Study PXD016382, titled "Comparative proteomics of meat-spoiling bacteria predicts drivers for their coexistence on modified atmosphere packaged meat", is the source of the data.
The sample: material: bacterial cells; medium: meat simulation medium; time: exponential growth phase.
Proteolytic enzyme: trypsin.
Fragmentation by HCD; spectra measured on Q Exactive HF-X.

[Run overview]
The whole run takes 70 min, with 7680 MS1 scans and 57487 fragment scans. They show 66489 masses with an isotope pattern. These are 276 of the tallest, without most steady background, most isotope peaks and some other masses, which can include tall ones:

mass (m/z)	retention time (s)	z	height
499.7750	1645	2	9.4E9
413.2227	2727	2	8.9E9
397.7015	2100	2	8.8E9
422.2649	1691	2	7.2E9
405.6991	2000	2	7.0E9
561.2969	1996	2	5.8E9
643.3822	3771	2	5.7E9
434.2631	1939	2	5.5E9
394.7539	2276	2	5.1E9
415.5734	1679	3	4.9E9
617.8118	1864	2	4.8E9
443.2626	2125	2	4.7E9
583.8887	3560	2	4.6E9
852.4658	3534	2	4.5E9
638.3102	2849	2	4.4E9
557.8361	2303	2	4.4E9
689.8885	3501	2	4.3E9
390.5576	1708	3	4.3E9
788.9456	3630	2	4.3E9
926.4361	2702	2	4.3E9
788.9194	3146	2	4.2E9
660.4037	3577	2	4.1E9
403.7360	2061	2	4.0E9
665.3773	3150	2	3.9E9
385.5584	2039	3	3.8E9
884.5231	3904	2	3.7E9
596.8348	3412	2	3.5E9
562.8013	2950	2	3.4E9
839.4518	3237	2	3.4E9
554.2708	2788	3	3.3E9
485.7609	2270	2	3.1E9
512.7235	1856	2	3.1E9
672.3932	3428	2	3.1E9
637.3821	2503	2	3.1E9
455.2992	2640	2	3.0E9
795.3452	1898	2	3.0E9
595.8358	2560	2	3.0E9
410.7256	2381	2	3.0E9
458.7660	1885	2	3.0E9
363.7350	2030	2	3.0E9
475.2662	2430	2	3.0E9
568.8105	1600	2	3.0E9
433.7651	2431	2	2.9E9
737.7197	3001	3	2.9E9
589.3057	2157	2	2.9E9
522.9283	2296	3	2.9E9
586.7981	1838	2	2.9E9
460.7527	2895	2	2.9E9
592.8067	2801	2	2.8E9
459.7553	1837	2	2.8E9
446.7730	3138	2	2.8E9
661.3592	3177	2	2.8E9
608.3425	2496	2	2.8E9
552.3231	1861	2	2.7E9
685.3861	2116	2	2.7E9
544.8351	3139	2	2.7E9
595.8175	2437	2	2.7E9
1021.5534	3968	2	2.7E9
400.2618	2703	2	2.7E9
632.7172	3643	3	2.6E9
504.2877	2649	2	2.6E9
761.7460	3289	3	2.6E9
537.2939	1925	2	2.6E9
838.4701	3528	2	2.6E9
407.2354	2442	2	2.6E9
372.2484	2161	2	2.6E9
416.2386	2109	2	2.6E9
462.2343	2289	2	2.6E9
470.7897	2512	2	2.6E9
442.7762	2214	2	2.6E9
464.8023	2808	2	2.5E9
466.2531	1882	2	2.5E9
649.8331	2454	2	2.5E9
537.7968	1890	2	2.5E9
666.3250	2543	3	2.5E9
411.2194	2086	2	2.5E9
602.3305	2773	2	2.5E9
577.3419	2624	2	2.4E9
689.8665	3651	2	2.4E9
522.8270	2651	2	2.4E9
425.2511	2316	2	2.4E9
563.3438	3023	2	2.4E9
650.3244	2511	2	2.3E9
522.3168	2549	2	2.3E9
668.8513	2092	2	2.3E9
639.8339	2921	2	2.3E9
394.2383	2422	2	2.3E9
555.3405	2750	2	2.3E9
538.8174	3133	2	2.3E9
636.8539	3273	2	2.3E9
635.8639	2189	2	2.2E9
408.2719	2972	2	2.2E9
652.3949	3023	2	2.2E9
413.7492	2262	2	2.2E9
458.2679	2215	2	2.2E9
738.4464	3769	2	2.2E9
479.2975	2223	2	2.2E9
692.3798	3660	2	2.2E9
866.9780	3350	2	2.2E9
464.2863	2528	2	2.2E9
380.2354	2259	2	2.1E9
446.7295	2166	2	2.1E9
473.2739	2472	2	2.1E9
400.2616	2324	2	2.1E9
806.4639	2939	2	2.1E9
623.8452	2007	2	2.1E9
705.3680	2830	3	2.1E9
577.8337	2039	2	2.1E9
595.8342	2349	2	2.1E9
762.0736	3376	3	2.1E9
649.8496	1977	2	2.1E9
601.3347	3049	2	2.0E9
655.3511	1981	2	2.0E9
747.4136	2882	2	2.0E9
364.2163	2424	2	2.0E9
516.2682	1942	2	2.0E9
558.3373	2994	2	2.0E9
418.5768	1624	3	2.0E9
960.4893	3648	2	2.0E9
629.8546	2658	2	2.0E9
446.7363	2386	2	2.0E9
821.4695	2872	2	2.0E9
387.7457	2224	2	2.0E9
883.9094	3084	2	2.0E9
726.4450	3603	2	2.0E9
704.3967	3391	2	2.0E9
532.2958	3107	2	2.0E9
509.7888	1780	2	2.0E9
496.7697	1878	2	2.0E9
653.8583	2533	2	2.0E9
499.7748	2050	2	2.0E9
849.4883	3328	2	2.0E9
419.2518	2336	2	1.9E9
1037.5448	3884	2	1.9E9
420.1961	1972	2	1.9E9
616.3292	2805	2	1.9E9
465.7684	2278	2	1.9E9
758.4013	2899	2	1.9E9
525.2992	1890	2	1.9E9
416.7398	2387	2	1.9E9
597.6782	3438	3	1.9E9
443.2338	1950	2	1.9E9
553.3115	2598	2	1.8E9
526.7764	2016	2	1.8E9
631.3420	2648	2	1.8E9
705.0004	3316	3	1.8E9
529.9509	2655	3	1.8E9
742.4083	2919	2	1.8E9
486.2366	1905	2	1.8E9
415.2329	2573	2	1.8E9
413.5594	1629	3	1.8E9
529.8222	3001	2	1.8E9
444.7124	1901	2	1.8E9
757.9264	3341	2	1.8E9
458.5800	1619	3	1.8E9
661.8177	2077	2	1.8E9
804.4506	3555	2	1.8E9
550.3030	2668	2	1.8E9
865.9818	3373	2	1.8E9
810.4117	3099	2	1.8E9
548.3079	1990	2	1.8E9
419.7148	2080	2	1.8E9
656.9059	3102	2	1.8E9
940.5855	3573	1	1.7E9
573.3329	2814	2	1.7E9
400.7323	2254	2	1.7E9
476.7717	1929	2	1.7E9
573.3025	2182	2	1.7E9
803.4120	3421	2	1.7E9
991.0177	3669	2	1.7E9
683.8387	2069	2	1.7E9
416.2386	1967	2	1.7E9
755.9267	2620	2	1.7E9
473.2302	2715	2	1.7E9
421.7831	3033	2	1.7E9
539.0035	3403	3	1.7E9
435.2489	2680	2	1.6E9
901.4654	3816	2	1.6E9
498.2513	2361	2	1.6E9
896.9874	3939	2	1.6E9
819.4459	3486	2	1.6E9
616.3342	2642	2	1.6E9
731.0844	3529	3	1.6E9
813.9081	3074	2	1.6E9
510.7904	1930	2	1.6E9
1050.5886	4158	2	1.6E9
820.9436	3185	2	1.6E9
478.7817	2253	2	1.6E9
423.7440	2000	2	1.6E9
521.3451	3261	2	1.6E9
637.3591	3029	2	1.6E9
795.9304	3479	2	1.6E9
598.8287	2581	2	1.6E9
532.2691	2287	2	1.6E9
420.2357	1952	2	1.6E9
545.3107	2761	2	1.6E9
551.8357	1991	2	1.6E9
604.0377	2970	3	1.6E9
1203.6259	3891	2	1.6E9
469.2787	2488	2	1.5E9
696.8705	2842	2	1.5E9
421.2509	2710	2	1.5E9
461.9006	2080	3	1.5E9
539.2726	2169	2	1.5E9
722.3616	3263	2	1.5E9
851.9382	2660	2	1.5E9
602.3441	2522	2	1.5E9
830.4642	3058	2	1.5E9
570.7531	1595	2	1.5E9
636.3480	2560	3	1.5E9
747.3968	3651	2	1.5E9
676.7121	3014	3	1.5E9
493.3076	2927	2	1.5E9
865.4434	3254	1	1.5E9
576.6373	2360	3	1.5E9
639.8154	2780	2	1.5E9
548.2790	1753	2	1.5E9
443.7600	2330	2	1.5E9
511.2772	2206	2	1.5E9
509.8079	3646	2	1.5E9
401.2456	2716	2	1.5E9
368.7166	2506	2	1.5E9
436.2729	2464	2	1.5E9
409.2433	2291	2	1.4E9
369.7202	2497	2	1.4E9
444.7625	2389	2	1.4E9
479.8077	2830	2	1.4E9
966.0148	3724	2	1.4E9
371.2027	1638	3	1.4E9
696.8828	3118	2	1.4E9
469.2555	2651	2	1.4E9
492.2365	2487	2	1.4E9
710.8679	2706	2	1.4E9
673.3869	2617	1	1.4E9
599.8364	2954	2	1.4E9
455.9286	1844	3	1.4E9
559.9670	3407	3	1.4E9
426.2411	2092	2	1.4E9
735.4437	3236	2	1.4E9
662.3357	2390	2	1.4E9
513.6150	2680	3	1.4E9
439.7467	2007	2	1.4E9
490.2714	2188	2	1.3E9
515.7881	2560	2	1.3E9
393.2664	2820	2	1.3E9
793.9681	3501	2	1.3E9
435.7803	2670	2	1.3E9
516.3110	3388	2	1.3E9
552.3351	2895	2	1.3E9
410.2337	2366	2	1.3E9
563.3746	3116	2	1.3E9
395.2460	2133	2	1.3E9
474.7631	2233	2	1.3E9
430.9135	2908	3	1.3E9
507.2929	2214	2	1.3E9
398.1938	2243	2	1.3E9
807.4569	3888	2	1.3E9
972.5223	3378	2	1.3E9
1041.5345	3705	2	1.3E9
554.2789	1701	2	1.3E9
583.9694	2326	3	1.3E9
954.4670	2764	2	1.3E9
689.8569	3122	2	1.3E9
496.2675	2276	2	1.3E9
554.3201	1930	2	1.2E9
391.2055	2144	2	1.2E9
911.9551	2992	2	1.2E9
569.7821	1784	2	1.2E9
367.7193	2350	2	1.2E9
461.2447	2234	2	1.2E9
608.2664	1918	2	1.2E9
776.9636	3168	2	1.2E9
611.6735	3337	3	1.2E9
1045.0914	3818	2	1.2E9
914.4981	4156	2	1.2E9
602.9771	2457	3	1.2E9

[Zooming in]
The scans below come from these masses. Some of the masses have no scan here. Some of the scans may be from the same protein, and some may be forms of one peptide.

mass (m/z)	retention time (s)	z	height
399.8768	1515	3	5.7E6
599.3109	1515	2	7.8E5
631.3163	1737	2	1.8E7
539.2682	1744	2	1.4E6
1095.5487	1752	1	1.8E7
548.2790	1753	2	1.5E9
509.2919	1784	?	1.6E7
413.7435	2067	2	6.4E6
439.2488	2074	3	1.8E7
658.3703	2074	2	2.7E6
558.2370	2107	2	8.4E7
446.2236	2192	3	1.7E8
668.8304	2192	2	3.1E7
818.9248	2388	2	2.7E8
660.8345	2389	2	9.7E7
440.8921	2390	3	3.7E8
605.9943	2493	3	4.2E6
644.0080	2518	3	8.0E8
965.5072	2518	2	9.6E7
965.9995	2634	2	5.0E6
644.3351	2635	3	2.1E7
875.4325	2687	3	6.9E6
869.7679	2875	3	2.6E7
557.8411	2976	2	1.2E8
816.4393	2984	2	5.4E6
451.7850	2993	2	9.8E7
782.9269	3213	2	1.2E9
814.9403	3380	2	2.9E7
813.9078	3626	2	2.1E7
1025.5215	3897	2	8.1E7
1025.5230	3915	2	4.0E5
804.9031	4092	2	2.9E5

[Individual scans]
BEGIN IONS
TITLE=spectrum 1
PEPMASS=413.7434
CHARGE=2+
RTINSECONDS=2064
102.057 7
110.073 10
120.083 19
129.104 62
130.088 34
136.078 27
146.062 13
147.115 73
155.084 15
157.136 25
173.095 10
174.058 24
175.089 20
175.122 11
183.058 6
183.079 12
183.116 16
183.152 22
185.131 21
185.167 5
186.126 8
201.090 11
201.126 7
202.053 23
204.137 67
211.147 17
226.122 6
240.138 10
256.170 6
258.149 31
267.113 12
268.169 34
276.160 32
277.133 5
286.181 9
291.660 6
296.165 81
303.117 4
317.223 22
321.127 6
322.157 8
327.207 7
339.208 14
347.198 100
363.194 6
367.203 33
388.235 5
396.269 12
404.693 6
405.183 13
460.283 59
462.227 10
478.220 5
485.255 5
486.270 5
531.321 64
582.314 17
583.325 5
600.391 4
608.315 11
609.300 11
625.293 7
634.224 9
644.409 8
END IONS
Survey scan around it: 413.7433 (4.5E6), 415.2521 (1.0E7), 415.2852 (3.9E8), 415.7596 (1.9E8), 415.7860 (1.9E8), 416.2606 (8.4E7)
Fragment matches:
* 147.115 = y(1) +K
* 276.160 = y(2) +E
* 347.198 = y(3) +A
* 460.283 = y(4) +I
* 531.321 = y(5) +A
* 644.409 = y(6) +L
* 183.079 = b(2) +(-18.01)-EA
* 296.165 = b(3) +L
* 367.203 = b(4) +A
* 129.104 = y(1)-H2O
* 130.088 = y(1)-NH3
* 258.149 = y(2)-H2O
* 155.084 = a(2)
* 268.169 = a(3)
* 339.208 = a(4)
* 157.136 = int AL-CO
* 173.095 = int AE-CO
* 185.131 = int AL
* 201.090 = int AE
* 256.170 = int ALA
* 102.057 = immonium E
Sequences that fit: {"(-18.01)-EALAIAEK": "medium, 75%", "other": "very low, 25%"}
Protein: Aspartate--tRNA ligase (aspS, A0A1D2K775), if the peptide is right

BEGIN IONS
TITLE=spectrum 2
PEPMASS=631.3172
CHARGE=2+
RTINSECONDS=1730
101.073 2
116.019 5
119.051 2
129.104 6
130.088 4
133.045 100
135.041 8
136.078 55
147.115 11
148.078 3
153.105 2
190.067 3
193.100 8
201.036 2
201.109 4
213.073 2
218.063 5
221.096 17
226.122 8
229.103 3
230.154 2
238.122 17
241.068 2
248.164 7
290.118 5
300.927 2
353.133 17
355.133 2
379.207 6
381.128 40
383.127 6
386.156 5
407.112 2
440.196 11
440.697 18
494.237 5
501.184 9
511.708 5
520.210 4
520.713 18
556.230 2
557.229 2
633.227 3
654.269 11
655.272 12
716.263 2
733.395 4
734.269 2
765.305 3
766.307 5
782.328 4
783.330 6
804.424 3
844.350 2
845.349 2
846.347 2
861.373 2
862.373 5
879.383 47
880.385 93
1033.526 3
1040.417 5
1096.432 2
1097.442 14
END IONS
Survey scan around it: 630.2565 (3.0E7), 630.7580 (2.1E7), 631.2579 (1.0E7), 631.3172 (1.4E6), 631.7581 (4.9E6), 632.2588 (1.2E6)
Fragment matches: none made
Sequences that fit: not identified

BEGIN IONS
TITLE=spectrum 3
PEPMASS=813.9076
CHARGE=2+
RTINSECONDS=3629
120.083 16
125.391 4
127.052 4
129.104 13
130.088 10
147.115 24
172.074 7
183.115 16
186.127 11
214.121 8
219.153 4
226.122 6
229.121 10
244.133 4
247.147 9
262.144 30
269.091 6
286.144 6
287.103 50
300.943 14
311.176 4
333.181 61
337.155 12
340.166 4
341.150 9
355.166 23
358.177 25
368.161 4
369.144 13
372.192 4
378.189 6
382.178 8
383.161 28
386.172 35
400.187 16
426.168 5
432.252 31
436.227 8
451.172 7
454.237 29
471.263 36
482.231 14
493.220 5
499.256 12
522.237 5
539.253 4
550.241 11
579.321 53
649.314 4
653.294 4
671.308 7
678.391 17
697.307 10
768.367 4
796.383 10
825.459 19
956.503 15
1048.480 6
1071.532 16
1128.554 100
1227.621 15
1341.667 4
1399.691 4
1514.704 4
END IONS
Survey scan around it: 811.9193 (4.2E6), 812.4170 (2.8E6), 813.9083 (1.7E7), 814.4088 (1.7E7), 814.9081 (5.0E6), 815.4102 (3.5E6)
Fragment matches:
* 147.115 = y(1) +K
* 262.144 = y(2) +D
* 333.181 = y(3) +A
* 432.252 = y(4) +V
* 579.321 = y(5) +F
* 678.391 = y(6) +V
* 825.459 = y(7) +F
* 956.503 = y(8) +M
* 1071.532 = y(9) +D
* 1128.554 = y(10) +G
* 1227.621 = y(11) +V
* 1341.667 = y(12) +N
* 229.121 = b(2) +LN(+0.98)
* 286.144 = b(3) +G
* 400.187 = b(4) +N
* 499.256 = b(5) +V
* 671.308 = b(7) +GD
* 129.104 = y(1)-H2O
* 130.088 = y(1)-NH3
* 244.133 = y(2)-H2O
* 382.178 = b(4)-H2O
* 383.161 = b(4)-NH3
* 482.231 = b(5)-NH3
* 539.253 = b(6)-NH3
* 653.294 = b(7)-H2O
* 372.192 = a(4)
* 471.263 = a(5)
* 172.074 = int GN
* 186.127 = int NV-CO
* 214.121 = int NV
* 219.153 = int FV-CO
* 247.147 = int FV
* 287.103 = int N(+0.98)GN
* 378.189 = int MFV
* 386.172 = int N(+0.98)GNV
* 451.172 = int GDMF
* 493.220 = int DMFV
* 120.083 = immonium F
Sequences that fit: {"LN(+0.98)GNVGDMFVFVADK": "high, 98%"}
Protein: Aspartate--tRNA ligase (aspS, A0A1D2K775)

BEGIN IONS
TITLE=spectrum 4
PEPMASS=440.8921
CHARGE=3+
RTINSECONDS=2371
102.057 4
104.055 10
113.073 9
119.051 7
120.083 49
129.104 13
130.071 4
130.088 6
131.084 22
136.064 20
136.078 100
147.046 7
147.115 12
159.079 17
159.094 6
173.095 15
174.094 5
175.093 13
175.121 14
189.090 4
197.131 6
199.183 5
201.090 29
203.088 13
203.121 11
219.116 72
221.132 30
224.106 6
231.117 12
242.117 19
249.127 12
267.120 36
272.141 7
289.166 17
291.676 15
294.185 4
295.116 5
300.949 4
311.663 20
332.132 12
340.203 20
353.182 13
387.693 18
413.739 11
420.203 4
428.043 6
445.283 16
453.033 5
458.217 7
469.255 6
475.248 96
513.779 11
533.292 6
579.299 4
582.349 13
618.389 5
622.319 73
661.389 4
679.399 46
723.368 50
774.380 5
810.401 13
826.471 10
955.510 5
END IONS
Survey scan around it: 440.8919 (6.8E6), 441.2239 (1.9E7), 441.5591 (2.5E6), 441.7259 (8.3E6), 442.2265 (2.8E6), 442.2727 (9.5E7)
Fragment matches:
* 147.115 = y(1) +K
* 445.283 = y(4) +GQL
* 582.349 = y(5) +H
* 291.676 = y(5)++
* 679.399 = y(6) +P
* 340.203 = y(6)++
* 826.471 = y(7) +F
* 413.739 = y(7)++
* 955.510 = y(8) +E
* 513.779 = y(9)++ +A
* 579.299 = y(10)++ +M
* 295.116 = b(2) +YM
* 129.104 = y(1)-H2O
* 130.088 = y(1)-NH3
* 469.255 = y(8)-H2O++
* 267.120 = a(2)
* 332.132 = int MAE
* 420.203 = int PHGQ
* 533.292 = int PHGQL
* 102.057 = immonium E
* 104.055 = immonium M
* 120.083 = immonium F
* 136.078 = immonium Y
Sequences that fit: {"YMAEFPHGQLK": "high, 99%"}
Protein: 2,3-bisphosphoglycerate-independent phosphoglycerate mutase (pgm, A0A2X0R8V4)
Another precursor seems to contribute: ASTFWNR (2+, m/z 441.22): b(2) 159.079, y(1) 175.121, y(2) 289.166, y(3) 475.248, y(4) 622.319, y(5) 723.368, y(6) 810.401

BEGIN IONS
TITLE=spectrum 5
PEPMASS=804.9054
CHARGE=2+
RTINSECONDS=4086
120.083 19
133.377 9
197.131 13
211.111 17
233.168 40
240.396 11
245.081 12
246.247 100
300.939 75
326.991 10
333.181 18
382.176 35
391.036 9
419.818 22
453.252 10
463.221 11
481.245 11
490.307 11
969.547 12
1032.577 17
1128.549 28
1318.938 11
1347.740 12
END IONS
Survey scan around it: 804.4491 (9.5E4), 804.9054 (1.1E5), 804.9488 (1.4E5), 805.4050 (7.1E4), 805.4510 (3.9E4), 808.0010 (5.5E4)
Fragment matches:
* 333.181 = y(3) +ADK
* 1128.549 = y(10)
* 211.111 = b(2) +LN(-17.03)
* 382.176 = b(4) +GN
* 481.245 = b(5) +V
* 453.252 = a(5)
* 120.083 = immonium F
Sequences that fit: {"LN(-17.03)GNVGDMFVFVADK": "very low, 35%", "LNGN(-17.03)VGDMFVFVADK": "very low, 5%", "other": "low, 60%"}
Protein: Aspartate--tRNA ligase (aspS, A0A1D2K775), if the peptide is right

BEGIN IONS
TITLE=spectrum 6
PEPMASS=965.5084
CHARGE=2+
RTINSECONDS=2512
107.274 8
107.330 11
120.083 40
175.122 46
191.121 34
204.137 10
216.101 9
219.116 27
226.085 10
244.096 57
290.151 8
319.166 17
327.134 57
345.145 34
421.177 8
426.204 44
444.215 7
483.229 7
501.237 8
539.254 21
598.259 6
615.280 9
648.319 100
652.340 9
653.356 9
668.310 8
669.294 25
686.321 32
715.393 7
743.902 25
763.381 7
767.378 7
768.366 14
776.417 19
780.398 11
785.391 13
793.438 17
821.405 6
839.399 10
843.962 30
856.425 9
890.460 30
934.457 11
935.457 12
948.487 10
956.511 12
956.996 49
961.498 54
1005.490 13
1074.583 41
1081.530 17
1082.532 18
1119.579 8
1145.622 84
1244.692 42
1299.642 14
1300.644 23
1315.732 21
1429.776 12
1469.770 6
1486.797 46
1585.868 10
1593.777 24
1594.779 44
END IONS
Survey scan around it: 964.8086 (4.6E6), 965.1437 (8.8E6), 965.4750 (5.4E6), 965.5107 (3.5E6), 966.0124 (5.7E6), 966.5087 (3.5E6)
Fragment matches:
* 175.122 = y(1) +R
* 290.151 = y(2) +D
* 648.319 = y(5) +PNF
* 776.417 = y(6) +K
* 890.460 = y(7) +N
* 961.498 = y(8) +A
* 1074.583 = y(9) +L
* 1145.622 = y(10) +A
* 1244.692 = y(11) +V
* 1315.732 = y(12) +A
* 1429.776 = y(13) +N
* 715.393 = y(13)++
* 1486.797 = y(14) +G
* 743.902 = y(14)++
* 1585.868 = y(15) +V
* 793.438 = y(15)++
* 843.962 = y(16)++ +T
* 244.096 = b(2) +NE
* 345.145 = b(3) +T
* 444.215 = b(4) +V
* 501.237 = b(5) +G
* 615.280 = b(6) +N
* 686.321 = b(7) +A
* 785.391 = b(8) +V
* 856.425 = b(9) +A
* 1469.770 = y(14)-NH3
* 226.085 = b(2)-H2O
* 327.134 = b(3)-H2O
* 426.204 = b(4)-H2O
* 483.229 = b(5)-H2O
* 598.259 = b(6)-NH3
* 668.310 = b(7)-H2O
* 669.294 = b(7)-NH3
* 767.378 = b(8)-H2O
* 768.366 = b(8)-NH3
* 839.399 = b(9)-NH3
* 216.101 = a(2)
* 956.996 = prec-NH3++
* 120.083 = immonium F
Sequences that fit: {"NETVGNAVALANKPNFDR": "high, 99%"}
Protein: 2,3-bisphosphoglycerate-independent phosphoglycerate mutase (pgm, A0A2X0R8V4)

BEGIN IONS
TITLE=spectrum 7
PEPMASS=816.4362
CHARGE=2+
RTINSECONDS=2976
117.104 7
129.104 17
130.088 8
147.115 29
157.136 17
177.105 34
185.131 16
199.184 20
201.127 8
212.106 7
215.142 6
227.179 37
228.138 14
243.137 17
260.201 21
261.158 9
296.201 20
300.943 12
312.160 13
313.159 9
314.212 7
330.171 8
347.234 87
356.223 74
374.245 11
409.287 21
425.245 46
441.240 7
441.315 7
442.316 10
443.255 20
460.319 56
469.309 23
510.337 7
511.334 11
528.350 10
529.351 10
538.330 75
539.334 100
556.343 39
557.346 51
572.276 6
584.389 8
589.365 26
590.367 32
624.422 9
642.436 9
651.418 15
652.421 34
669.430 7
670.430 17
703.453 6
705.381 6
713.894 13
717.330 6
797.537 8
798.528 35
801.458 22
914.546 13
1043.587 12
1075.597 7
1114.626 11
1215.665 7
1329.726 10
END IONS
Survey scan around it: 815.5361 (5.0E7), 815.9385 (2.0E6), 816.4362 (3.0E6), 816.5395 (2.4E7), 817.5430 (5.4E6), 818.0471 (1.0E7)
Fragment matches:
* 147.115 = y(1) +K
* 261.158 = y(2) +N
* 374.245 = y(3) +L
* 584.389 = y(5) +PI
* 1075.597 = y(9)
* 185.131 = b(2) +AI
* 129.104 = y(1)-H2O
* 130.088 = y(1)-NH3
* 157.136 = a(2)
Sequences that fit: {"AIADGEFQTN(+0.98)PILNK": "very low, 30%", "AIADGEFQTNPILNK with an M+1 precursor": "very low, 15%", "AIADGEFQ(+0.98)TNPILNK": "very low, 10%", "other": "low, 45%"}
Protein: 2,3-bisphosphoglycerate-independent phosphoglycerate mutase (pgm, A0A2X0R8V4), if the peptide is right

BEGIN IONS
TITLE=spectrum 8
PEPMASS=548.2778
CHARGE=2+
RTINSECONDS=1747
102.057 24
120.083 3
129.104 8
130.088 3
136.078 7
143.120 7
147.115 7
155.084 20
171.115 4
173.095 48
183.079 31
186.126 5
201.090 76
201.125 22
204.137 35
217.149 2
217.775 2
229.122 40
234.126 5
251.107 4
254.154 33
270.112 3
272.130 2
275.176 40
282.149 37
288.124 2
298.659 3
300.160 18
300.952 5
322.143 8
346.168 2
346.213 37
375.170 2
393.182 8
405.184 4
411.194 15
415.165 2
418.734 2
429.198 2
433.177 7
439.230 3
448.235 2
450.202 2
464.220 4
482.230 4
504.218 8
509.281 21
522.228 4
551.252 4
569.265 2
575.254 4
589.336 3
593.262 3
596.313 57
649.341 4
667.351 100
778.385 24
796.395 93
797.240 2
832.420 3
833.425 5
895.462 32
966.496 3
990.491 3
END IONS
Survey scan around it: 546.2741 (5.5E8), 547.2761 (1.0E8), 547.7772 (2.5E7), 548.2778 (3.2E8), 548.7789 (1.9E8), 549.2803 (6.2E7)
Fragment matches:
* 147.115 = y(1) +K
* 204.137 = y(2) +G
* 275.176 = y(3) +A
* 346.213 = y(4) +A
* 509.281 = y(5) +Y
* 596.313 = y(6) +S
* 298.659 = y(6)++
* 667.351 = y(7) +A
* 796.395 = y(8) +E
* 895.462 = y(9) +V
* 448.235 = y(9)++
* 966.496 = y(10) +A
* 201.090 = b(2) +EA
* 300.160 = b(3) +V
* 129.104 = y(1)-H2O
* 130.088 = y(1)-NH3
* 186.126 = y(2)-H2O
* 649.341 = y(7)-H2O
* 778.385 = y(8)-H2O
* 439.230 = y(9)-H2O++
* 183.079 = b(2)-H2O
* 282.149 = b(3)-H2O
* 411.194 = b(4)-H2O
* 482.230 = b(5)-H2O
* 569.265 = b(6)-H2O
* 102.057 = a(1)
* 173.095 = a(2)
* 143.120 = int AV-CO
* 171.115 = int AV
* 201.125 = int VE-CO
* 229.122 = int VE
* 251.107 = int SY
* 270.112 = int EAS-H2O
* 288.124 = int EAS
* 322.143 = int ASY
* 393.182 = int ASYA
* 136.078 = immonium Y
Sequences that fit: {"EAVEASYAAGK": "high, 99%"}
Protein: 2,3-bisphosphoglycerate-independent phosphoglycerate mutase (pgm, A0A2X0R8V4)

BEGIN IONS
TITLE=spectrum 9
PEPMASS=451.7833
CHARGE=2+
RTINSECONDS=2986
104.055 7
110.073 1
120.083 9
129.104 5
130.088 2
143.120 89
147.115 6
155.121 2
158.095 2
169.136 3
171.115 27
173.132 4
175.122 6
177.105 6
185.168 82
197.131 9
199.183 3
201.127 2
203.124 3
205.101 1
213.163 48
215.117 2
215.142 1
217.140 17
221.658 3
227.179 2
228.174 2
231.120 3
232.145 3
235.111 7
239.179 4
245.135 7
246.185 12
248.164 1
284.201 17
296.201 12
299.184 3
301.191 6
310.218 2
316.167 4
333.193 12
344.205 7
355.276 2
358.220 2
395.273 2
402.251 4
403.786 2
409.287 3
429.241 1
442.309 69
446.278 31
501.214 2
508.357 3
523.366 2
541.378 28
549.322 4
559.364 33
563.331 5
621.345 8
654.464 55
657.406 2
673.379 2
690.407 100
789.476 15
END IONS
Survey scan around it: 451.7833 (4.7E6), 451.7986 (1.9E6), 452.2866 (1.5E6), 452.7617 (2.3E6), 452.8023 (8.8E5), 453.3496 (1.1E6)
Fragment matches:
* 175.122 = y(1) +R
* 232.145 = y(2) +G
* 333.193 = y(3) +T
* 446.278 = y(4) +L
* 559.364 = y(5) +L
* 690.407 = y(6) +M
* 789.476 = y(7) +V
* 213.163 = b(2) +IV
* 344.205 = b(3) +M
* 158.095 = y(1)-NH3
* 215.117 = y(2)-NH3
* 316.167 = y(3)-NH3
* 673.379 = y(6)-NH3
* 185.168 = a(2)
* 197.131 = int LT-H2O
* 199.183 = int LL-CO
* 203.124 = int VM-CO
* 215.142 = int LT
* 217.140 = int ML-CO
* 227.179 = int LL
* 231.120 = int VM
* 245.135 = int ML
* 358.220 = int MLL
* 104.055 = immonium M
Sequences that fit: {"IVMLLTGR": "high, 99%"}
Protein: Aspartate--tRNA ligase (aspS, A0A1D2K775)

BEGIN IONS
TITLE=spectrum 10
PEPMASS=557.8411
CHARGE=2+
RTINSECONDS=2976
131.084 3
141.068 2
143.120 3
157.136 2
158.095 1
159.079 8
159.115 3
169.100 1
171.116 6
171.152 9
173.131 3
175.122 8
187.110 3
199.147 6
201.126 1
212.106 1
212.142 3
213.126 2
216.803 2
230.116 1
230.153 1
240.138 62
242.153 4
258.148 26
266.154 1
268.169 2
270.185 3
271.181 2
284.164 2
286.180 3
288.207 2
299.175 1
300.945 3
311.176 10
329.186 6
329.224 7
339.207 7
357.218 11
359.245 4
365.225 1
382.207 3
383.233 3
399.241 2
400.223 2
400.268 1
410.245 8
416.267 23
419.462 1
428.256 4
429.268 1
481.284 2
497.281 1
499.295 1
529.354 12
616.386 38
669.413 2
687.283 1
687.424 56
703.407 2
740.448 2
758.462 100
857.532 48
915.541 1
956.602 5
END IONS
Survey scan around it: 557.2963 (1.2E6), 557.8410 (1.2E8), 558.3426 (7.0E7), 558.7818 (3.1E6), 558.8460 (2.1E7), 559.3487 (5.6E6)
Fragment matches:
* 175.122 = y(1) +R
* 288.207 = y(2) +L
* 359.245 = y(3) +A
* 416.267 = y(4) +G
* 529.354 = y(5) +L
* 616.386 = y(6) +S
* 687.424 = y(7) +A
* 758.462 = y(8) +A
* 857.532 = y(9) +V
* 429.268 = y(9)++
* 956.602 = y(10) +V
* 159.079 = b(2) +AS
* 258.148 = b(3) +V
* 357.218 = b(4) +V
* 428.256 = b(5) +A
* 499.295 = b(6) +A
* 158.095 = y(1)-NH3
* 271.181 = y(2)-NH3
* 399.241 = y(4)-NH3
* 669.413 = y(7)-H2O
* 740.448 = y(8)-H2O
* 141.068 = b(2)-H2O
* 240.138 = b(3)-H2O
* 339.207 = b(4)-H2O
* 410.245 = b(5)-H2O
* 481.284 = b(6)-H2O
* 131.084 = a(2)
* 230.153 = a(3)
* 329.224 = a(4)
* 143.120 = int VA-CO
* 159.115 = int SV-CO
* 169.100 = int SV-H2O
* 171.116 = int VA
* 171.152 = int VV-CO
* 173.131 = int SL-CO
* 187.110 = int SV
* 199.147 = int VV
* 201.126 = int SL
* 212.106 = int AAS-H2O
* 230.116 = int AAS
* 242.153 = int VAA
* 268.169 = int SVV-H2O
* 270.185 = int VVA
* 286.180 = int SVV
* 329.186 = int VAAS
Sequences that fit: {"ASVVAASLGALR": "high, 99%"}
Protein: Aspartate--tRNA ligase (aspS, A0A1D2K775)

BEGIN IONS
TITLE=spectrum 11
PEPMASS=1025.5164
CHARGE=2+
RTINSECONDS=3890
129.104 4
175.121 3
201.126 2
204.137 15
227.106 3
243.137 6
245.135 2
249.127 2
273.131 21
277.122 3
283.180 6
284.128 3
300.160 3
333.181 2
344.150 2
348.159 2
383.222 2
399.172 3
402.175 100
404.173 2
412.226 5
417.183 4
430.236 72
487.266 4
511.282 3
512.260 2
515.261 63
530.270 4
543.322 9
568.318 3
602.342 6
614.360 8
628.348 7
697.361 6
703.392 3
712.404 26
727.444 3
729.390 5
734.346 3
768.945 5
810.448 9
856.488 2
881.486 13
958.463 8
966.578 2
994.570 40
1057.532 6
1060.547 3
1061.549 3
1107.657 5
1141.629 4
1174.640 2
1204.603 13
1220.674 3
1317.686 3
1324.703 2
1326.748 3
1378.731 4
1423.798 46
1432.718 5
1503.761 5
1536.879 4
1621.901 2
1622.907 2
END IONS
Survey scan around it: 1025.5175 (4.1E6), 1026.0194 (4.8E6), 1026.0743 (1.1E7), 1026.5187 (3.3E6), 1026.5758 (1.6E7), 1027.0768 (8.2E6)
Fragment matches:
* 602.342 = y(5)
* 703.392 = y(6) +T
* 1060.547 = y(9) +DIE
* 1061.549 = y(9) isotope
Sequences that fit: {"DTLDDLGFIDIETPMLNK": "low, 60%", "other": "low, 40%"}
Protein: Aspartate--tRNA ligase (aspS, A0A1D2K775), if the peptide is right

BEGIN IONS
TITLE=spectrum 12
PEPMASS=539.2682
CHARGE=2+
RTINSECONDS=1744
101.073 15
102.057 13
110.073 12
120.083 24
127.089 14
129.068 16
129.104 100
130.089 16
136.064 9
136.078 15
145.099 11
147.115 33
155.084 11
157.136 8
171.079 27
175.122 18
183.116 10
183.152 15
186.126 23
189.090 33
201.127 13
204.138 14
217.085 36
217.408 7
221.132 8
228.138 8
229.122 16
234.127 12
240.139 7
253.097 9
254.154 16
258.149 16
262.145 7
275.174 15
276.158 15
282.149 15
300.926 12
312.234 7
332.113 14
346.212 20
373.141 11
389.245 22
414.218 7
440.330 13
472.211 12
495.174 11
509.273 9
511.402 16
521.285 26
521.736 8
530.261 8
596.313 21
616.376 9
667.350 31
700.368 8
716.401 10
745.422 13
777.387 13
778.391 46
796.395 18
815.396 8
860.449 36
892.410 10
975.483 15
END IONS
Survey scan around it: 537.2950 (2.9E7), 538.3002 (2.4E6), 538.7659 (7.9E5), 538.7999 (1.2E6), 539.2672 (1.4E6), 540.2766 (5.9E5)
Fragment matches:
* 147.115 = y(1) +K
* 204.138 = y(2) +G
* 275.174 = y(3) +A
* 346.212 = y(4) +A
* 596.313 = y(6) +SY
* 667.350 = y(7) +A
* 796.395 = y(8) +E
* 282.149 = b(3) +(-18.01)-EAV
* 129.104 = y(1)-H2O
* 130.089 = y(1)-NH3
* 186.126 = y(2)-H2O
* 258.149 = y(3)-NH3
* 778.391 = y(8)-H2O
* 155.084 = a(2)
* 254.154 = a(3)
* 530.261 = prec-H2O++
* 102.057 = immonium E
* 136.078 = immonium Y
Sequences that fit: {"(-18.01)-EAVEASYAAGK": "low, 40%", "other": "low, 60%"}
Protein: 2,3-bisphosphoglycerate-independent phosphoglycerate mutase (pgm, A0A2X0R8V4), if the peptide is right

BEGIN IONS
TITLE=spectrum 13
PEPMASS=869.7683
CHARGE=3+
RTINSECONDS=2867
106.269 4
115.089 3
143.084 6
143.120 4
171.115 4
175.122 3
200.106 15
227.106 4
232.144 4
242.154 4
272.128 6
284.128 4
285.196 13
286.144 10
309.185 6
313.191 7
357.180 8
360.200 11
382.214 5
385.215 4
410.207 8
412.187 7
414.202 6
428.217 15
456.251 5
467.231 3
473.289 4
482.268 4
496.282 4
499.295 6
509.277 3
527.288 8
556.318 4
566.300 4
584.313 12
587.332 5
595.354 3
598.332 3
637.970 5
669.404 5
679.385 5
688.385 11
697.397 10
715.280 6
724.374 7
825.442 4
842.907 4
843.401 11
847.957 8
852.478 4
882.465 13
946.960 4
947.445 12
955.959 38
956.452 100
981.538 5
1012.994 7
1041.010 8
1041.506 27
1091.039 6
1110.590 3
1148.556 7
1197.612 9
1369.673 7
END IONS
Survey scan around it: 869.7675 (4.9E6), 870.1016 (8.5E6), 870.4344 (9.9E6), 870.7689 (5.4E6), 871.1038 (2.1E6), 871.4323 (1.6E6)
Fragment matches:
* 175.122 = y(1) +R
* 232.144 = y(2) +G
* 360.200 = y(4) +GA
* 473.289 = y(5) +I
* 587.332 = y(6) +N
* 688.385 = y(7) +T
* 825.442 = y(8) +H
* 882.465 = y(9) +G
* 981.538 = y(10) +V
* 1110.590 = y(11) +E
* 1197.612 = y(12) +S
* 842.907 = y(17)++
* 955.959 = y(19)++ +PE
* 1041.010 = y(21)++ +GL
* 143.084 = b(2) +AA
* 200.106 = b(3) +G
* 313.191 = b(4) +L
* 428.217 = b(5) +D
* 527.288 = b(6) +V
* 584.313 = b(7) +G
* 697.397 = b(8) +L
* 482.268 = y(10)-H2O++
* 947.445 = y(19)-NH3++
* 410.207 = b(5)-H2O
* 509.277 = b(6)-H2O
* 566.300 = b(7)-H2O
* 679.385 = b(8)-H2O
* 115.089 = a(2)
* 285.196 = a(4)
* 499.295 = a(6)
* 556.318 = a(7)
* 669.404 = a(8)
* 143.120 = int GL-CO
* 171.115 = int GL
* 227.106 = int PE
* 242.154 = int AGL
* 272.128 = int DVG
* 284.128 = int PEG
* 286.144 = int GLD
* 357.180 = int AGLD
* 385.215 = int GLDV
* 412.187 = int PEGQ
Sequences that fit: {"AAGLDVGLPEGQMGNSEVGHTNIGAGR": "high, 99%"}
Protein: 2,3-bisphosphoglycerate-independent phosphoglycerate mutase (pgm, A0A2X0R8V4)

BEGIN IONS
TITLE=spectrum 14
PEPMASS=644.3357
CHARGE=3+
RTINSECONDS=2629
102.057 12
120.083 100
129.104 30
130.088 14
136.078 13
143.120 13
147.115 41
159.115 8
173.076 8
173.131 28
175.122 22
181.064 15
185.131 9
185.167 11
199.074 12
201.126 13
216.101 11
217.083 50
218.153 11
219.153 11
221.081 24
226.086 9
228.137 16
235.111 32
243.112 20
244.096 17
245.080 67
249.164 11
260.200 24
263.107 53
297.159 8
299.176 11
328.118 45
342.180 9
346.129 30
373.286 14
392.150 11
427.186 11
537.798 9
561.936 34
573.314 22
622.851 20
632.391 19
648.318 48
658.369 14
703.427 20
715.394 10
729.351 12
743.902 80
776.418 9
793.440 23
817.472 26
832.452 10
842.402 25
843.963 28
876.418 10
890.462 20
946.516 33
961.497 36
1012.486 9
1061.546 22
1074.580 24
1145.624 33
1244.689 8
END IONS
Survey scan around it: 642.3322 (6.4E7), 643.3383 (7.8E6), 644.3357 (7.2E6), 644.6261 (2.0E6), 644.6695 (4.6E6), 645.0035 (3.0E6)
Against scan 6, the neutral mass is about 0.98 Da heavier. The peaks in common include that scan's y(8), y(9), y(10), y(11), y(13)++, y(14)++, y(15)++ and y(16)++. Moved by the same mass: scan 6's b(2) to 245.080, b(3) to 346.129.
Fragment matches:
* 175.122 = y(1) +R
* 648.318 = y(5)
* 776.418 = y(6) +K
* 890.462 = y(7) +N
* 961.497 = y(8) +A
* 1074.580 = y(9) +L
* 537.798 = y(9)++
* 1145.624 = y(10) +A
* 573.314 = y(10)++
* 1244.689 = y(11) +V
* 622.851 = y(11)++
* 658.369 = y(12)++ +A
* 715.394 = y(13)++ +N
* 743.902 = y(14)++ +G
* 793.440 = y(15)++ +V
* 843.963 = y(16)++ +T
* 245.080 = b(2) +N(+0.98)E
* 346.129 = b(3) +T
* 328.118 = b(3)-H2O
* 427.186 = b(4)-H2O
* 217.083 = a(2)
* 173.131 = int TV-CO
* 185.131 = int AL
* 201.126 = int TV
* 235.111 = int FD-CO
* 243.112 = int GNA
* 263.107 = int FD
* 299.176 = int LAN
* 342.180 = int VGNA
* 102.057 = immonium E
* 120.083 = immonium F
Sequences that fit: {"N(+0.98)ETVGNAVALANKPNFDR": "high, 98%"}
Protein: 2,3-bisphosphoglycerate-independent phosphoglycerate mutase (pgm, A0A2X0R8V4)

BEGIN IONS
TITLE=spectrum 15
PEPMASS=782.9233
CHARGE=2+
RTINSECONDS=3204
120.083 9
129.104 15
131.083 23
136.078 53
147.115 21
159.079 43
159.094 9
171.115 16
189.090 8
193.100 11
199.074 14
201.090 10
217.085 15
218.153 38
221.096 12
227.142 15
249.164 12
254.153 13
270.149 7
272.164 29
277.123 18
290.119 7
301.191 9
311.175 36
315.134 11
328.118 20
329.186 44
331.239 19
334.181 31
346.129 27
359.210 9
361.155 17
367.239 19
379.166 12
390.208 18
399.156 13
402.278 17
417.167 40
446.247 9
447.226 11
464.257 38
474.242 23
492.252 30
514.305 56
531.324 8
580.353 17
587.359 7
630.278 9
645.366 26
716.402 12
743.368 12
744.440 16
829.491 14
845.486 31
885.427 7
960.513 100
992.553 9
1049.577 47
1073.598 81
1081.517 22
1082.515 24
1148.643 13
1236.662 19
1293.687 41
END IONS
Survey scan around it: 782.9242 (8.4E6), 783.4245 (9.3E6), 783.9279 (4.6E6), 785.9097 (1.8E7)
Fragment matches:
* 147.115 = y(1) +K
* 218.153 = y(2) +A
* 331.239 = y(3) +I
* 402.278 = y(4) +A
* 531.324 = y(5) +E
* 645.366 = y(6) +N
* 744.440 = y(7) +V
* 845.486 = y(8) +T
* 960.513 = y(9) +D
* 1073.598 = y(10) +I
* 1236.662 = y(11) +Y
* 1293.687 = y(12) +G
* 159.079 = b(2) +SA
* 272.164 = b(3) +L
* 329.186 = b(4) +G
* 492.252 = b(5) +Y
* 129.104 = y(1)-H2O
* 254.153 = b(3)-H2O
* 311.175 = b(4)-H2O
* 474.242 = b(5)-H2O
* 131.083 = a(2)
* 301.191 = a(4)
* 464.257 = a(5)
* 171.115 = int LG
* 189.090 = int DT-CO
* 193.100 = int GY-CO
* 199.074 = int DT-H2O
* 201.090 = int EA
* 217.085 = int DT
* 221.096 = int GY
* 315.134 = int NEA
* 334.181 = int LGY
* 136.078 = immonium Y
Sequences that fit: {"SALGYIDTVNEAIAK": "high, 99%"}
Protein: 2,3-bisphosphoglycerate-independent phosphoglycerate mutase (pgm, A0A2X0R8V4)

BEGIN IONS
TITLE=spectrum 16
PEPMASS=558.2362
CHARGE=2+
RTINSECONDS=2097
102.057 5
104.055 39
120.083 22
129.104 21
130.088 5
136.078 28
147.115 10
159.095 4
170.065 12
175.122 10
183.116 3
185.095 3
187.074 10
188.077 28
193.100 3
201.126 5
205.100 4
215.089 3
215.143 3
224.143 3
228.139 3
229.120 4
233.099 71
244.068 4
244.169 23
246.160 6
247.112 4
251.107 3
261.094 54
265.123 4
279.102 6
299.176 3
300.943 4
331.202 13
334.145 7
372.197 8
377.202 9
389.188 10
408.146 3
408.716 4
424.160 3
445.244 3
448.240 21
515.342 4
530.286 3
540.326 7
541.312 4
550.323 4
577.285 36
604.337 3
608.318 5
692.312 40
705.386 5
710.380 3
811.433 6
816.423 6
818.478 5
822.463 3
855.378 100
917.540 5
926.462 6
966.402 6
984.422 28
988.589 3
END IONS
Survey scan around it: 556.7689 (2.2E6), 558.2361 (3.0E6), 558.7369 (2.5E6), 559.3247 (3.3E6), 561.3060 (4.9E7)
Fragment matches:
* 175.122 = y(1) +R
* 246.160 = y(2) +A
* 377.202 = y(3) +M
* 448.240 = y(4) +A
* 577.285 = y(5) +E
* 692.312 = y(6) +D
* 855.378 = y(7) +Y
* 984.422 = y(8) +E
* 261.094 = b(2) +ME
* 424.160 = b(3) +Y
* 233.099 = a(2)
* 251.107 = int YD-CO
* 279.102 = int YD
* 408.146 = int EYD
* 102.057 = immonium E
* 104.055 = immonium M
* 136.078 = immonium Y
Sequences that fit: {"MEYDEAMAR": "high, 99%"}
Protein: Aspartate--tRNA ligase (aspS, A0A1D2K775)

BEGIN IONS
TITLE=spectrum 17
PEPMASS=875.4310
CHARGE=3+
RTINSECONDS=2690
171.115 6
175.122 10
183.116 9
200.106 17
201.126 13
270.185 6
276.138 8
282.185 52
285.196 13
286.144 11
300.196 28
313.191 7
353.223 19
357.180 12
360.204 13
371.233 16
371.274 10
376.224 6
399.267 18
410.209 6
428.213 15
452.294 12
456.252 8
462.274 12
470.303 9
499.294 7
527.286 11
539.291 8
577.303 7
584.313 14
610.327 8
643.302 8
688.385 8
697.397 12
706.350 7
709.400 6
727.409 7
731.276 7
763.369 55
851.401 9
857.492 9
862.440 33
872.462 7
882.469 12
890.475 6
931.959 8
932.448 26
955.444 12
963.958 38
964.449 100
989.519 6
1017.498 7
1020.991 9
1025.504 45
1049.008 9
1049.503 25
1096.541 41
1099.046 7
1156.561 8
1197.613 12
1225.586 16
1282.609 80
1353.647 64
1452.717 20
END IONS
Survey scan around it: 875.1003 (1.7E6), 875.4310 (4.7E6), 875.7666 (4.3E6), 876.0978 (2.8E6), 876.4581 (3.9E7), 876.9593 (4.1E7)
Against scan 13, this peptide measures about 16.99 Da heavier. The peaks in common include scan 13's b(6), b(7), b(8), y(1), y(4), y(7), y(9) and y(12). Moved by the same mass, divided by the ion's charge: scan 13's y(17)++ to 851.401, y(19)++ to 964.449, y(21)++ to 1049.503.
Fragment matches:
* 175.122 = y(1) +R
* 360.204 = y(4) +GAG
* 688.385 = y(7) +TNI
* 882.469 = y(9) +GH
* 1197.613 = y(12) +SEV
* 851.401 = y(17)++
* 964.449 = y(19)++ +PE
* 1020.991 = y(20)++ +L
* 1049.503 = y(21)++ +G
* 1099.046 = y(22)++ +V
* 1156.561 = y(23)++ +D
* 200.106 = b(3) +AAG
* 313.191 = b(4) +L
* 527.286 = b(6) +DV
* 584.313 = b(7) +G
* 697.397 = b(8) +L
* 1225.586 = b(26)++
* 932.448 = y(19)-CH4SO++
* 955.444 = y(19)-H2O++
* 1017.498 = y(21)-CH4SO++
* 410.209 = b(5)-H2O
* 285.196 = a(4)
* 499.294 = a(6)
* 270.185 = int VGL
* 286.144 = int GLD
* 357.180 = int AGLD
Sequences that fit: {"AAGLDVGLPEGQM(+15.99)GN(+0.98)SEVGHTNIGAGR": "medium, 75%", "AAGLDVGLPEGQ(+0.98)M(+15.99)GNSEVGHTNIGAGR": "very low, 15%"}
Protein: 2,3-bisphosphoglycerate-independent phosphoglycerate mutase (pgm, A0A2X0R8V4)

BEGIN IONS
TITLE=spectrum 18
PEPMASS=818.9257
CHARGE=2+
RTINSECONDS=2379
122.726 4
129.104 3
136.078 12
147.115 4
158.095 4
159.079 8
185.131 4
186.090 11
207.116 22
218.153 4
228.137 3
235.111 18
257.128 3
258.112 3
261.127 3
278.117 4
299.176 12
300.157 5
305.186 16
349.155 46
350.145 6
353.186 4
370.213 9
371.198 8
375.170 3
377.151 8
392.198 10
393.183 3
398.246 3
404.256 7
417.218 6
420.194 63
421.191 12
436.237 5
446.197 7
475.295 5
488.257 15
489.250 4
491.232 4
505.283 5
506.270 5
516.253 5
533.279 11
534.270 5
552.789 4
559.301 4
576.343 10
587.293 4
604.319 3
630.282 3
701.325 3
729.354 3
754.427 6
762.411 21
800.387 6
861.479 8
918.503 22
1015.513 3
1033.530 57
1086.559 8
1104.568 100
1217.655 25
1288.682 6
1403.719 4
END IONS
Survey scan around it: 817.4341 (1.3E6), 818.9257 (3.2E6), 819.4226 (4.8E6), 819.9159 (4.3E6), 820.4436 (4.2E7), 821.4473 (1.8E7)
Fragment matches:
* 147.115 = y(1) +K
* 218.153 = y(2) +A
* 305.186 = y(3) +S
* 404.256 = y(4) +V
* 475.295 = y(5) +A
* 576.343 = y(6) +T
* 762.411 = y(8) +GE
* 861.479 = y(9) +V
* 918.503 = y(10) +G
* 1033.530 = y(11) +N(+0.98)
* 1104.568 = y(12) +A
* 552.789 = y(12)++
* 1217.655 = y(13) +I
* 1288.682 = y(14) +A
* 235.111 = b(2) +AY
* 349.155 = b(3) +N
* 420.194 = b(4) +A
* 533.279 = b(5) +I
* 604.319 = b(6) +A
* 129.104 = y(1)-H2O
* 1015.513 = y(11)-H2O
* 1086.559 = y(12)-H2O
* 516.253 = b(5)-NH3
* 587.293 = b(6)-NH3
* 207.116 = a(2)
* 392.198 = a(4)
* 505.283 = a(5)
* 158.095 = int NA-CO
* 159.079 = int SA
* 185.131 = int AI
* 186.090 = int NA
* 278.117 = int YN
* 299.176 = int NAI
* 300.157 = int IAN(+0.98)
* 370.213 = int NAIA
* 371.198 = int AIAN(+0.98)
* 136.078 = immonium Y
Sequences that fit: {"AYNAIAN(+0.98)GVGETAVSAK": "high, 99%"}
Protein: 2,3-bisphosphoglycerate-independent phosphoglycerate mutase (pgm, A0A2X0R8V4)

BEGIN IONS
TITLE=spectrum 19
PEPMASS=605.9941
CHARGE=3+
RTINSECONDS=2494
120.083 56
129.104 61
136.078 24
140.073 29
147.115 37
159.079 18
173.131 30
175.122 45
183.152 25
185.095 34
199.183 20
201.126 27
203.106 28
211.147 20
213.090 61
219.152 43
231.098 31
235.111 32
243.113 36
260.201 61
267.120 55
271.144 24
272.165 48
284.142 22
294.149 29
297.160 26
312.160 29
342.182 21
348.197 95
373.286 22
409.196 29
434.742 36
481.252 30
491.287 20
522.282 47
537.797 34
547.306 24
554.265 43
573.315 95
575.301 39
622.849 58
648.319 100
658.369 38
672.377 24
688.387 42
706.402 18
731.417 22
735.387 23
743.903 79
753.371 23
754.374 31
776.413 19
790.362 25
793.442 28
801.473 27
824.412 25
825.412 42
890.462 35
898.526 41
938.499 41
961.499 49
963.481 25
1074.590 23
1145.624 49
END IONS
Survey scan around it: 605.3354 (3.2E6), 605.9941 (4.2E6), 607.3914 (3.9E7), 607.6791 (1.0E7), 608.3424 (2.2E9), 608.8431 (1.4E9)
Compared with scan 6, this peptide measures about 114.04 Da lighter. The peaks in common include scan 6's y(5), y(6), y(7), y(8), y(9), y(10), y(14)++ and y(15)++. Shifted by that mass, divided by the ion's charge: scan 6's b(3) to 231.098 (b(2) here), y(13)++ to 658.369 (y(12)++ here).
Fragment matches:
* 175.122 = y(1) +R
* 648.319 = y(5)
* 776.413 = y(6) +K
* 890.462 = y(7) +N
* 961.499 = y(8) +A
* 481.252 = y(8)++
* 1074.590 = y(9) +L
* 537.797 = y(9)++
* 1145.624 = y(10) +A
* 573.315 = y(10)++
* 622.849 = y(11)++ +V
* 658.369 = y(12)++ +A
* 743.903 = y(14)++ +GN
* 793.442 = y(15)++ +V
* 231.098 = b(2) +ET
* 735.387 = y(14)-NH3++
* 213.090 = b(2)-H2O
* 312.160 = b(3)-H2O
* 554.265 = b(6)-H2O
* 203.106 = a(2)
* 243.113 = int GNA
* 271.144 = int VGN
* 342.182 = int VGNA
* 120.083 = immonium F
Sequences that fit: {"ETVGNAVALANKPNFDR": "high, 99%"}
Protein: 2,3-bisphosphoglycerate-independent phosphoglycerate mutase (pgm, A0A2X0R8V4)

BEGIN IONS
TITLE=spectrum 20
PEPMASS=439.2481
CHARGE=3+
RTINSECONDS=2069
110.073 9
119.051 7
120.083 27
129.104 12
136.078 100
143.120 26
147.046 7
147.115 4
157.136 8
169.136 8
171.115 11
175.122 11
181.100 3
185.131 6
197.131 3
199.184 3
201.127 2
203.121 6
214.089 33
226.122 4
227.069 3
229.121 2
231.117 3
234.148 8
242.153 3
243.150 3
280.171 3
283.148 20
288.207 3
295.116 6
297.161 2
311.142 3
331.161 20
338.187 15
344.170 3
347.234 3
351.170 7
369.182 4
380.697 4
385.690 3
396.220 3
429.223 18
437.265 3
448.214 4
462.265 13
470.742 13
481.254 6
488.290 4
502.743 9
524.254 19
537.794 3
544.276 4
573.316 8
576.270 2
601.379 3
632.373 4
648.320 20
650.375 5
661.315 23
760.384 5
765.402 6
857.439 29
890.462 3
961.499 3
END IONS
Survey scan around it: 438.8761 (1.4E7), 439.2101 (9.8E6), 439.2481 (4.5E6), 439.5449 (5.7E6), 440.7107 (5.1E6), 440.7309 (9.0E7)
Relative to scan 19, the neutral mass is about 500.24 Da lighter. Shared peaks include scan 19's y(1), y(5), y(7), y(8), y(8)++, y(9)++ and y(10)++.
Fragment matches:
* 175.122 = y(1) +R
* 648.320 = y(5)
* 890.462 = y(7) +NK
* 961.499 = y(8) +A
* 481.254 = y(8)++
* 537.794 = y(9)++ +L
* 573.316 = y(10)++ +A
* 171.115 = b(2) +AV
* 242.153 = b(3) +A
* 143.120 = a(2)
* 120.083 = immonium F
Sequences that fit: {"AVALANKPNFDR": "fairly high, 85%", "other": "very low, 15%"}
Protein: 2,3-bisphosphoglycerate-independent phosphoglycerate mutase (pgm, A0A2X0R8V4)

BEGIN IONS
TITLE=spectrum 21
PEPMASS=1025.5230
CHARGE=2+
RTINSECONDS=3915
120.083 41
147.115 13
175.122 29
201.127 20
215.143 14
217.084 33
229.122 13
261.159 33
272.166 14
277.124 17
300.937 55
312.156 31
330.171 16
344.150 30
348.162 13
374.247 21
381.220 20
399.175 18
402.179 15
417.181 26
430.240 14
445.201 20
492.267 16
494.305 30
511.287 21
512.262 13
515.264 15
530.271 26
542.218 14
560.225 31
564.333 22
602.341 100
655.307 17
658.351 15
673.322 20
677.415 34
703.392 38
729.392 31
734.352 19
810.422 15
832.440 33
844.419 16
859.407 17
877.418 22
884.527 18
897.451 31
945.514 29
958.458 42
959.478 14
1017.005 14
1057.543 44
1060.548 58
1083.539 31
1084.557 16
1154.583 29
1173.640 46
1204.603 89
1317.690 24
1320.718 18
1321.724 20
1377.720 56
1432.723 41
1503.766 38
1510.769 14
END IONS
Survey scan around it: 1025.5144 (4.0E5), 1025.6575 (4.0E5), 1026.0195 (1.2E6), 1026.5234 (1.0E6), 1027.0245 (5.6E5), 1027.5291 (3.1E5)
Fragment matches:
* 147.115 = y(1) +K
* 261.159 = y(2) +N
* 374.247 = y(3) +L
* 602.341 = y(5) +PM
* 703.392 = y(6) +T
* 832.440 = y(7) +E
* 945.514 = y(8) +I
* 1060.548 = y(9) +D
* 1173.640 = y(10) +I
* 1320.718 = y(11) +F
* 1377.720 = y(12) +G
* 217.084 = b(2) +DT
* 330.171 = b(3) +L
* 445.201 = b(4) +D
* 560.225 = b(5) +D
* 673.322 = b(6) +L
* 877.418 = b(8) +GF
* 959.478 = y(17)-NH3++
* 312.156 = b(3)-H2O
* 542.218 = b(5)-H2O
* 655.307 = b(6)-H2O
* 859.407 = b(8)-H2O
* 1017.005 = prec-NH3++
* 344.150 = int LDD
* 120.083 = immonium F
* 1321.724 = y(11) isotope
Sequences that fit: {"DTLDDLGFIDIETPMLNK": "high, 99%"}
Protein: Aspartate--tRNA ligase (aspS, A0A1D2K775)

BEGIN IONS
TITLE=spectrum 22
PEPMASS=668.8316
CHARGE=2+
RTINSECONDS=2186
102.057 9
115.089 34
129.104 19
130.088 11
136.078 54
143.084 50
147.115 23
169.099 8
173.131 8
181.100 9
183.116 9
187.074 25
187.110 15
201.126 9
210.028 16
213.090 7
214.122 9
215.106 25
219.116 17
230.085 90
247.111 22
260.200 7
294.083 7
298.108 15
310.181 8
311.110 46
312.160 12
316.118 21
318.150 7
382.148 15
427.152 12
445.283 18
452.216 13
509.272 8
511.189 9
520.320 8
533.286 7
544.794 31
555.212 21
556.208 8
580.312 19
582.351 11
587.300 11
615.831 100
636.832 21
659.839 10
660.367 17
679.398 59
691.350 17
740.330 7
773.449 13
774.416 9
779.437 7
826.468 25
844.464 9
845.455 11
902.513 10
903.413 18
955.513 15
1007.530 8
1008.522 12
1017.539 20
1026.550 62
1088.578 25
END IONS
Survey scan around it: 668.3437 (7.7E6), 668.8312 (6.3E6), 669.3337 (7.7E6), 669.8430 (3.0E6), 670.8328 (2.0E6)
Against scan 4, this peptide measures about 15.99 Da heavier. The peaks in common include that scan's y(1), y(4), y(6), y(7) and y(8). Moved by the same mass, divided by the ion's charge: scan 4's b(2) to 311.110, y(10)++ to 587.300.
Fragment matches:
* 147.115 = y(1) +K
* 260.200 = y(2) +L
* 445.283 = y(4) +GQ
* 679.398 = y(6) +PH
* 826.468 = y(7) +F
* 955.513 = y(8) +E
* 1026.550 = y(9) +A
* 587.300 = y(10)++ +M(+15.99)
* 311.110 = b(2) +YM(+15.99)
* 382.148 = b(3) +A
* 511.189 = b(4) +E
* 129.104 = y(1)-H2O
* 130.088 = y(1)-NH3
* 247.111 = b(2)-CH4SO
* 318.150 = b(3)-CH4SO
* 636.832 = prec-CH4SO++
* 102.057 = immonium E
* 136.078 = immonium Y
Sequences that fit: {"YM(+15.99)AEFPHGQLK": "high, 99%"}
Protein: 2,3-bisphosphoglycerate-independent phosphoglycerate mutase (pgm, A0A2X0R8V4)

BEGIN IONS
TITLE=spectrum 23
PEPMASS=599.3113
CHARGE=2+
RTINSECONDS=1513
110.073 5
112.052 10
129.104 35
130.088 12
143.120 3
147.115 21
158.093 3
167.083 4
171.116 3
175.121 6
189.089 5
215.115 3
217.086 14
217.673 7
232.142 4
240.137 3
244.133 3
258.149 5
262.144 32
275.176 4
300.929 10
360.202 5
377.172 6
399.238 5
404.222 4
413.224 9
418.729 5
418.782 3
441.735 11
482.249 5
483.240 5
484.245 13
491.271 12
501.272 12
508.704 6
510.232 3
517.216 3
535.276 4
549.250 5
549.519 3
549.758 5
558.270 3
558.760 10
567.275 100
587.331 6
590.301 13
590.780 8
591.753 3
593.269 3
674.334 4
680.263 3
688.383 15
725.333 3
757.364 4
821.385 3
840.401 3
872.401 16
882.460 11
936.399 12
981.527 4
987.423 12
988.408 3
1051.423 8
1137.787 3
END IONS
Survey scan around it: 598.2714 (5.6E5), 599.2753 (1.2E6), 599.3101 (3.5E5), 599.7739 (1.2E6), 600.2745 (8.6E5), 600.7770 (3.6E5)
Compared with scan 13, this peptide measures about 1409.68 Da lighter. Recurring here: scan 13's y(1), y(2), y(4), y(6), y(7), y(9) and y(10).
Fragment matches:
* 175.121 = y(1) +R
* 232.142 = y(2) +G
* 360.202 = y(4) +GA
* 587.331 = y(6) +NI
* 688.383 = y(7) +T
* 413.224 = y(8)++ +H
* 882.460 = y(9) +G
* 441.735 = y(9)++
* 981.527 = y(10) +V
* 491.271 = y(10)++
* 217.086 = b(2) +SE
* 510.232 = b(5) +VGH
* 725.333 = b(7) +TN
* 158.093 = y(1)-NH3
* 215.115 = y(2)-NH3
* 404.222 = y(8)-H2O++
* 593.269 = b(6)-H2O
* 821.385 = b(8)-NH3
* 189.089 = a(2)
* 590.301 = prec-H2O++
* 110.073 = immonium H
Sequences that fit: {"SEVGHTNIGAGR": "high, 99%"}
Protein: 2,3-bisphosphoglycerate-independent phosphoglycerate mutase (pgm, A0A2X0R8V4)

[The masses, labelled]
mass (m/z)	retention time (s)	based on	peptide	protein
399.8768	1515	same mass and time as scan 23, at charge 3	SEVGHTNIGAGR	pgm
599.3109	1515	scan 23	SEVGHTNIGAGR	pgm
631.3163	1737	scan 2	unknown	-
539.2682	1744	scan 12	(-18.01)-EAVEASYAAGK (only a guess)	pgm, if the peptide is right
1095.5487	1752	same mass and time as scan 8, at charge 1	EAVEASYAAGK	pgm
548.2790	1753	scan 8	EAVEASYAAGK	pgm
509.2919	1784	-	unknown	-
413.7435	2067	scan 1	(-18.01)-EALAIAEK (uncertain)	aspS, if the peptide is right
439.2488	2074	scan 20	AVALANKPNFDR	pgm
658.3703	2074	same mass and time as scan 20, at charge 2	AVALANKPNFDR	pgm
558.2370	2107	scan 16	MEYDEAMAR	aspS
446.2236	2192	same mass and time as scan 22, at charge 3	YM(+15.99)AEFPHGQLK	pgm
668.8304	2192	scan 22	YM(+15.99)AEFPHGQLK	pgm
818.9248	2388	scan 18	AYNAIAN(+0.98)GVGETAVSAK	pgm
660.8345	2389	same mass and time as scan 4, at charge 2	YMAEFPHGQLK	pgm
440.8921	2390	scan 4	YMAEFPHGQLK	pgm
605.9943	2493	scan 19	ETVGNAVALANKPNFDR	pgm
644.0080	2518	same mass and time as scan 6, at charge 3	NETVGNAVALANKPNFDR	pgm
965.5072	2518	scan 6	NETVGNAVALANKPNFDR	pgm
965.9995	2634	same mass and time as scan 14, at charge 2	N(+0.98)ETVGNAVALANKPNFDR	pgm
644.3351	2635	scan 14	N(+0.98)ETVGNAVALANKPNFDR	pgm
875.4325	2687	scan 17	AAGLDVGLPEGQM(+15.99)GN(+0.98)SEVGHTNIGAGR (site uncertain)	pgm
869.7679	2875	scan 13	AAGLDVGLPEGQMGNSEVGHTNIGAGR	pgm
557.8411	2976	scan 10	ASVVAASLGALR	aspS
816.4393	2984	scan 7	AIADGEFQTN(+0.98)PILNK (only a guess)	pgm, if the peptide is right
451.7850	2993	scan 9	IVMLLTGR	aspS
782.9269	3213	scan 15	SALGYIDTVNEAIAK	pgm
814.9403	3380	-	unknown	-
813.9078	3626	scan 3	LN(+0.98)GNVGDMFVFVADK	aspS
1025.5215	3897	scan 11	DTLDDLGFIDIETPMLNK (uncertain)	aspS, if the peptide is right
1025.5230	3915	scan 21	DTLDDLGFIDIETPMLNK	aspS
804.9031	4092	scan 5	LN(-17.03)GNVGDMFVFVADK (only a guess)	aspS, if the peptide is right

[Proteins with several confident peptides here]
- Scans 3, 9, 10, 16 and 21: 5 peptides of Aspartate--tRNA ligase (aspS, A0A1D2K775). These scans cover residues 155-172, 276-284, 385-411 and 540-547 of its 590 residues. Scans 1, 5 and 11 may belong here too.
- Scans 4, 6, 8, 13, 14, 15, 17, 18, 19, 20, 22 and 23: 9 peptides of 2,3-bisphosphoglycerate-independent phosphoglycerate mutase (pgm, A0A2X0R8V4). These scans cover residues 18-73, 159-173 and 201-228 of its 509 residues. Scans 7 and 12 may belong here too.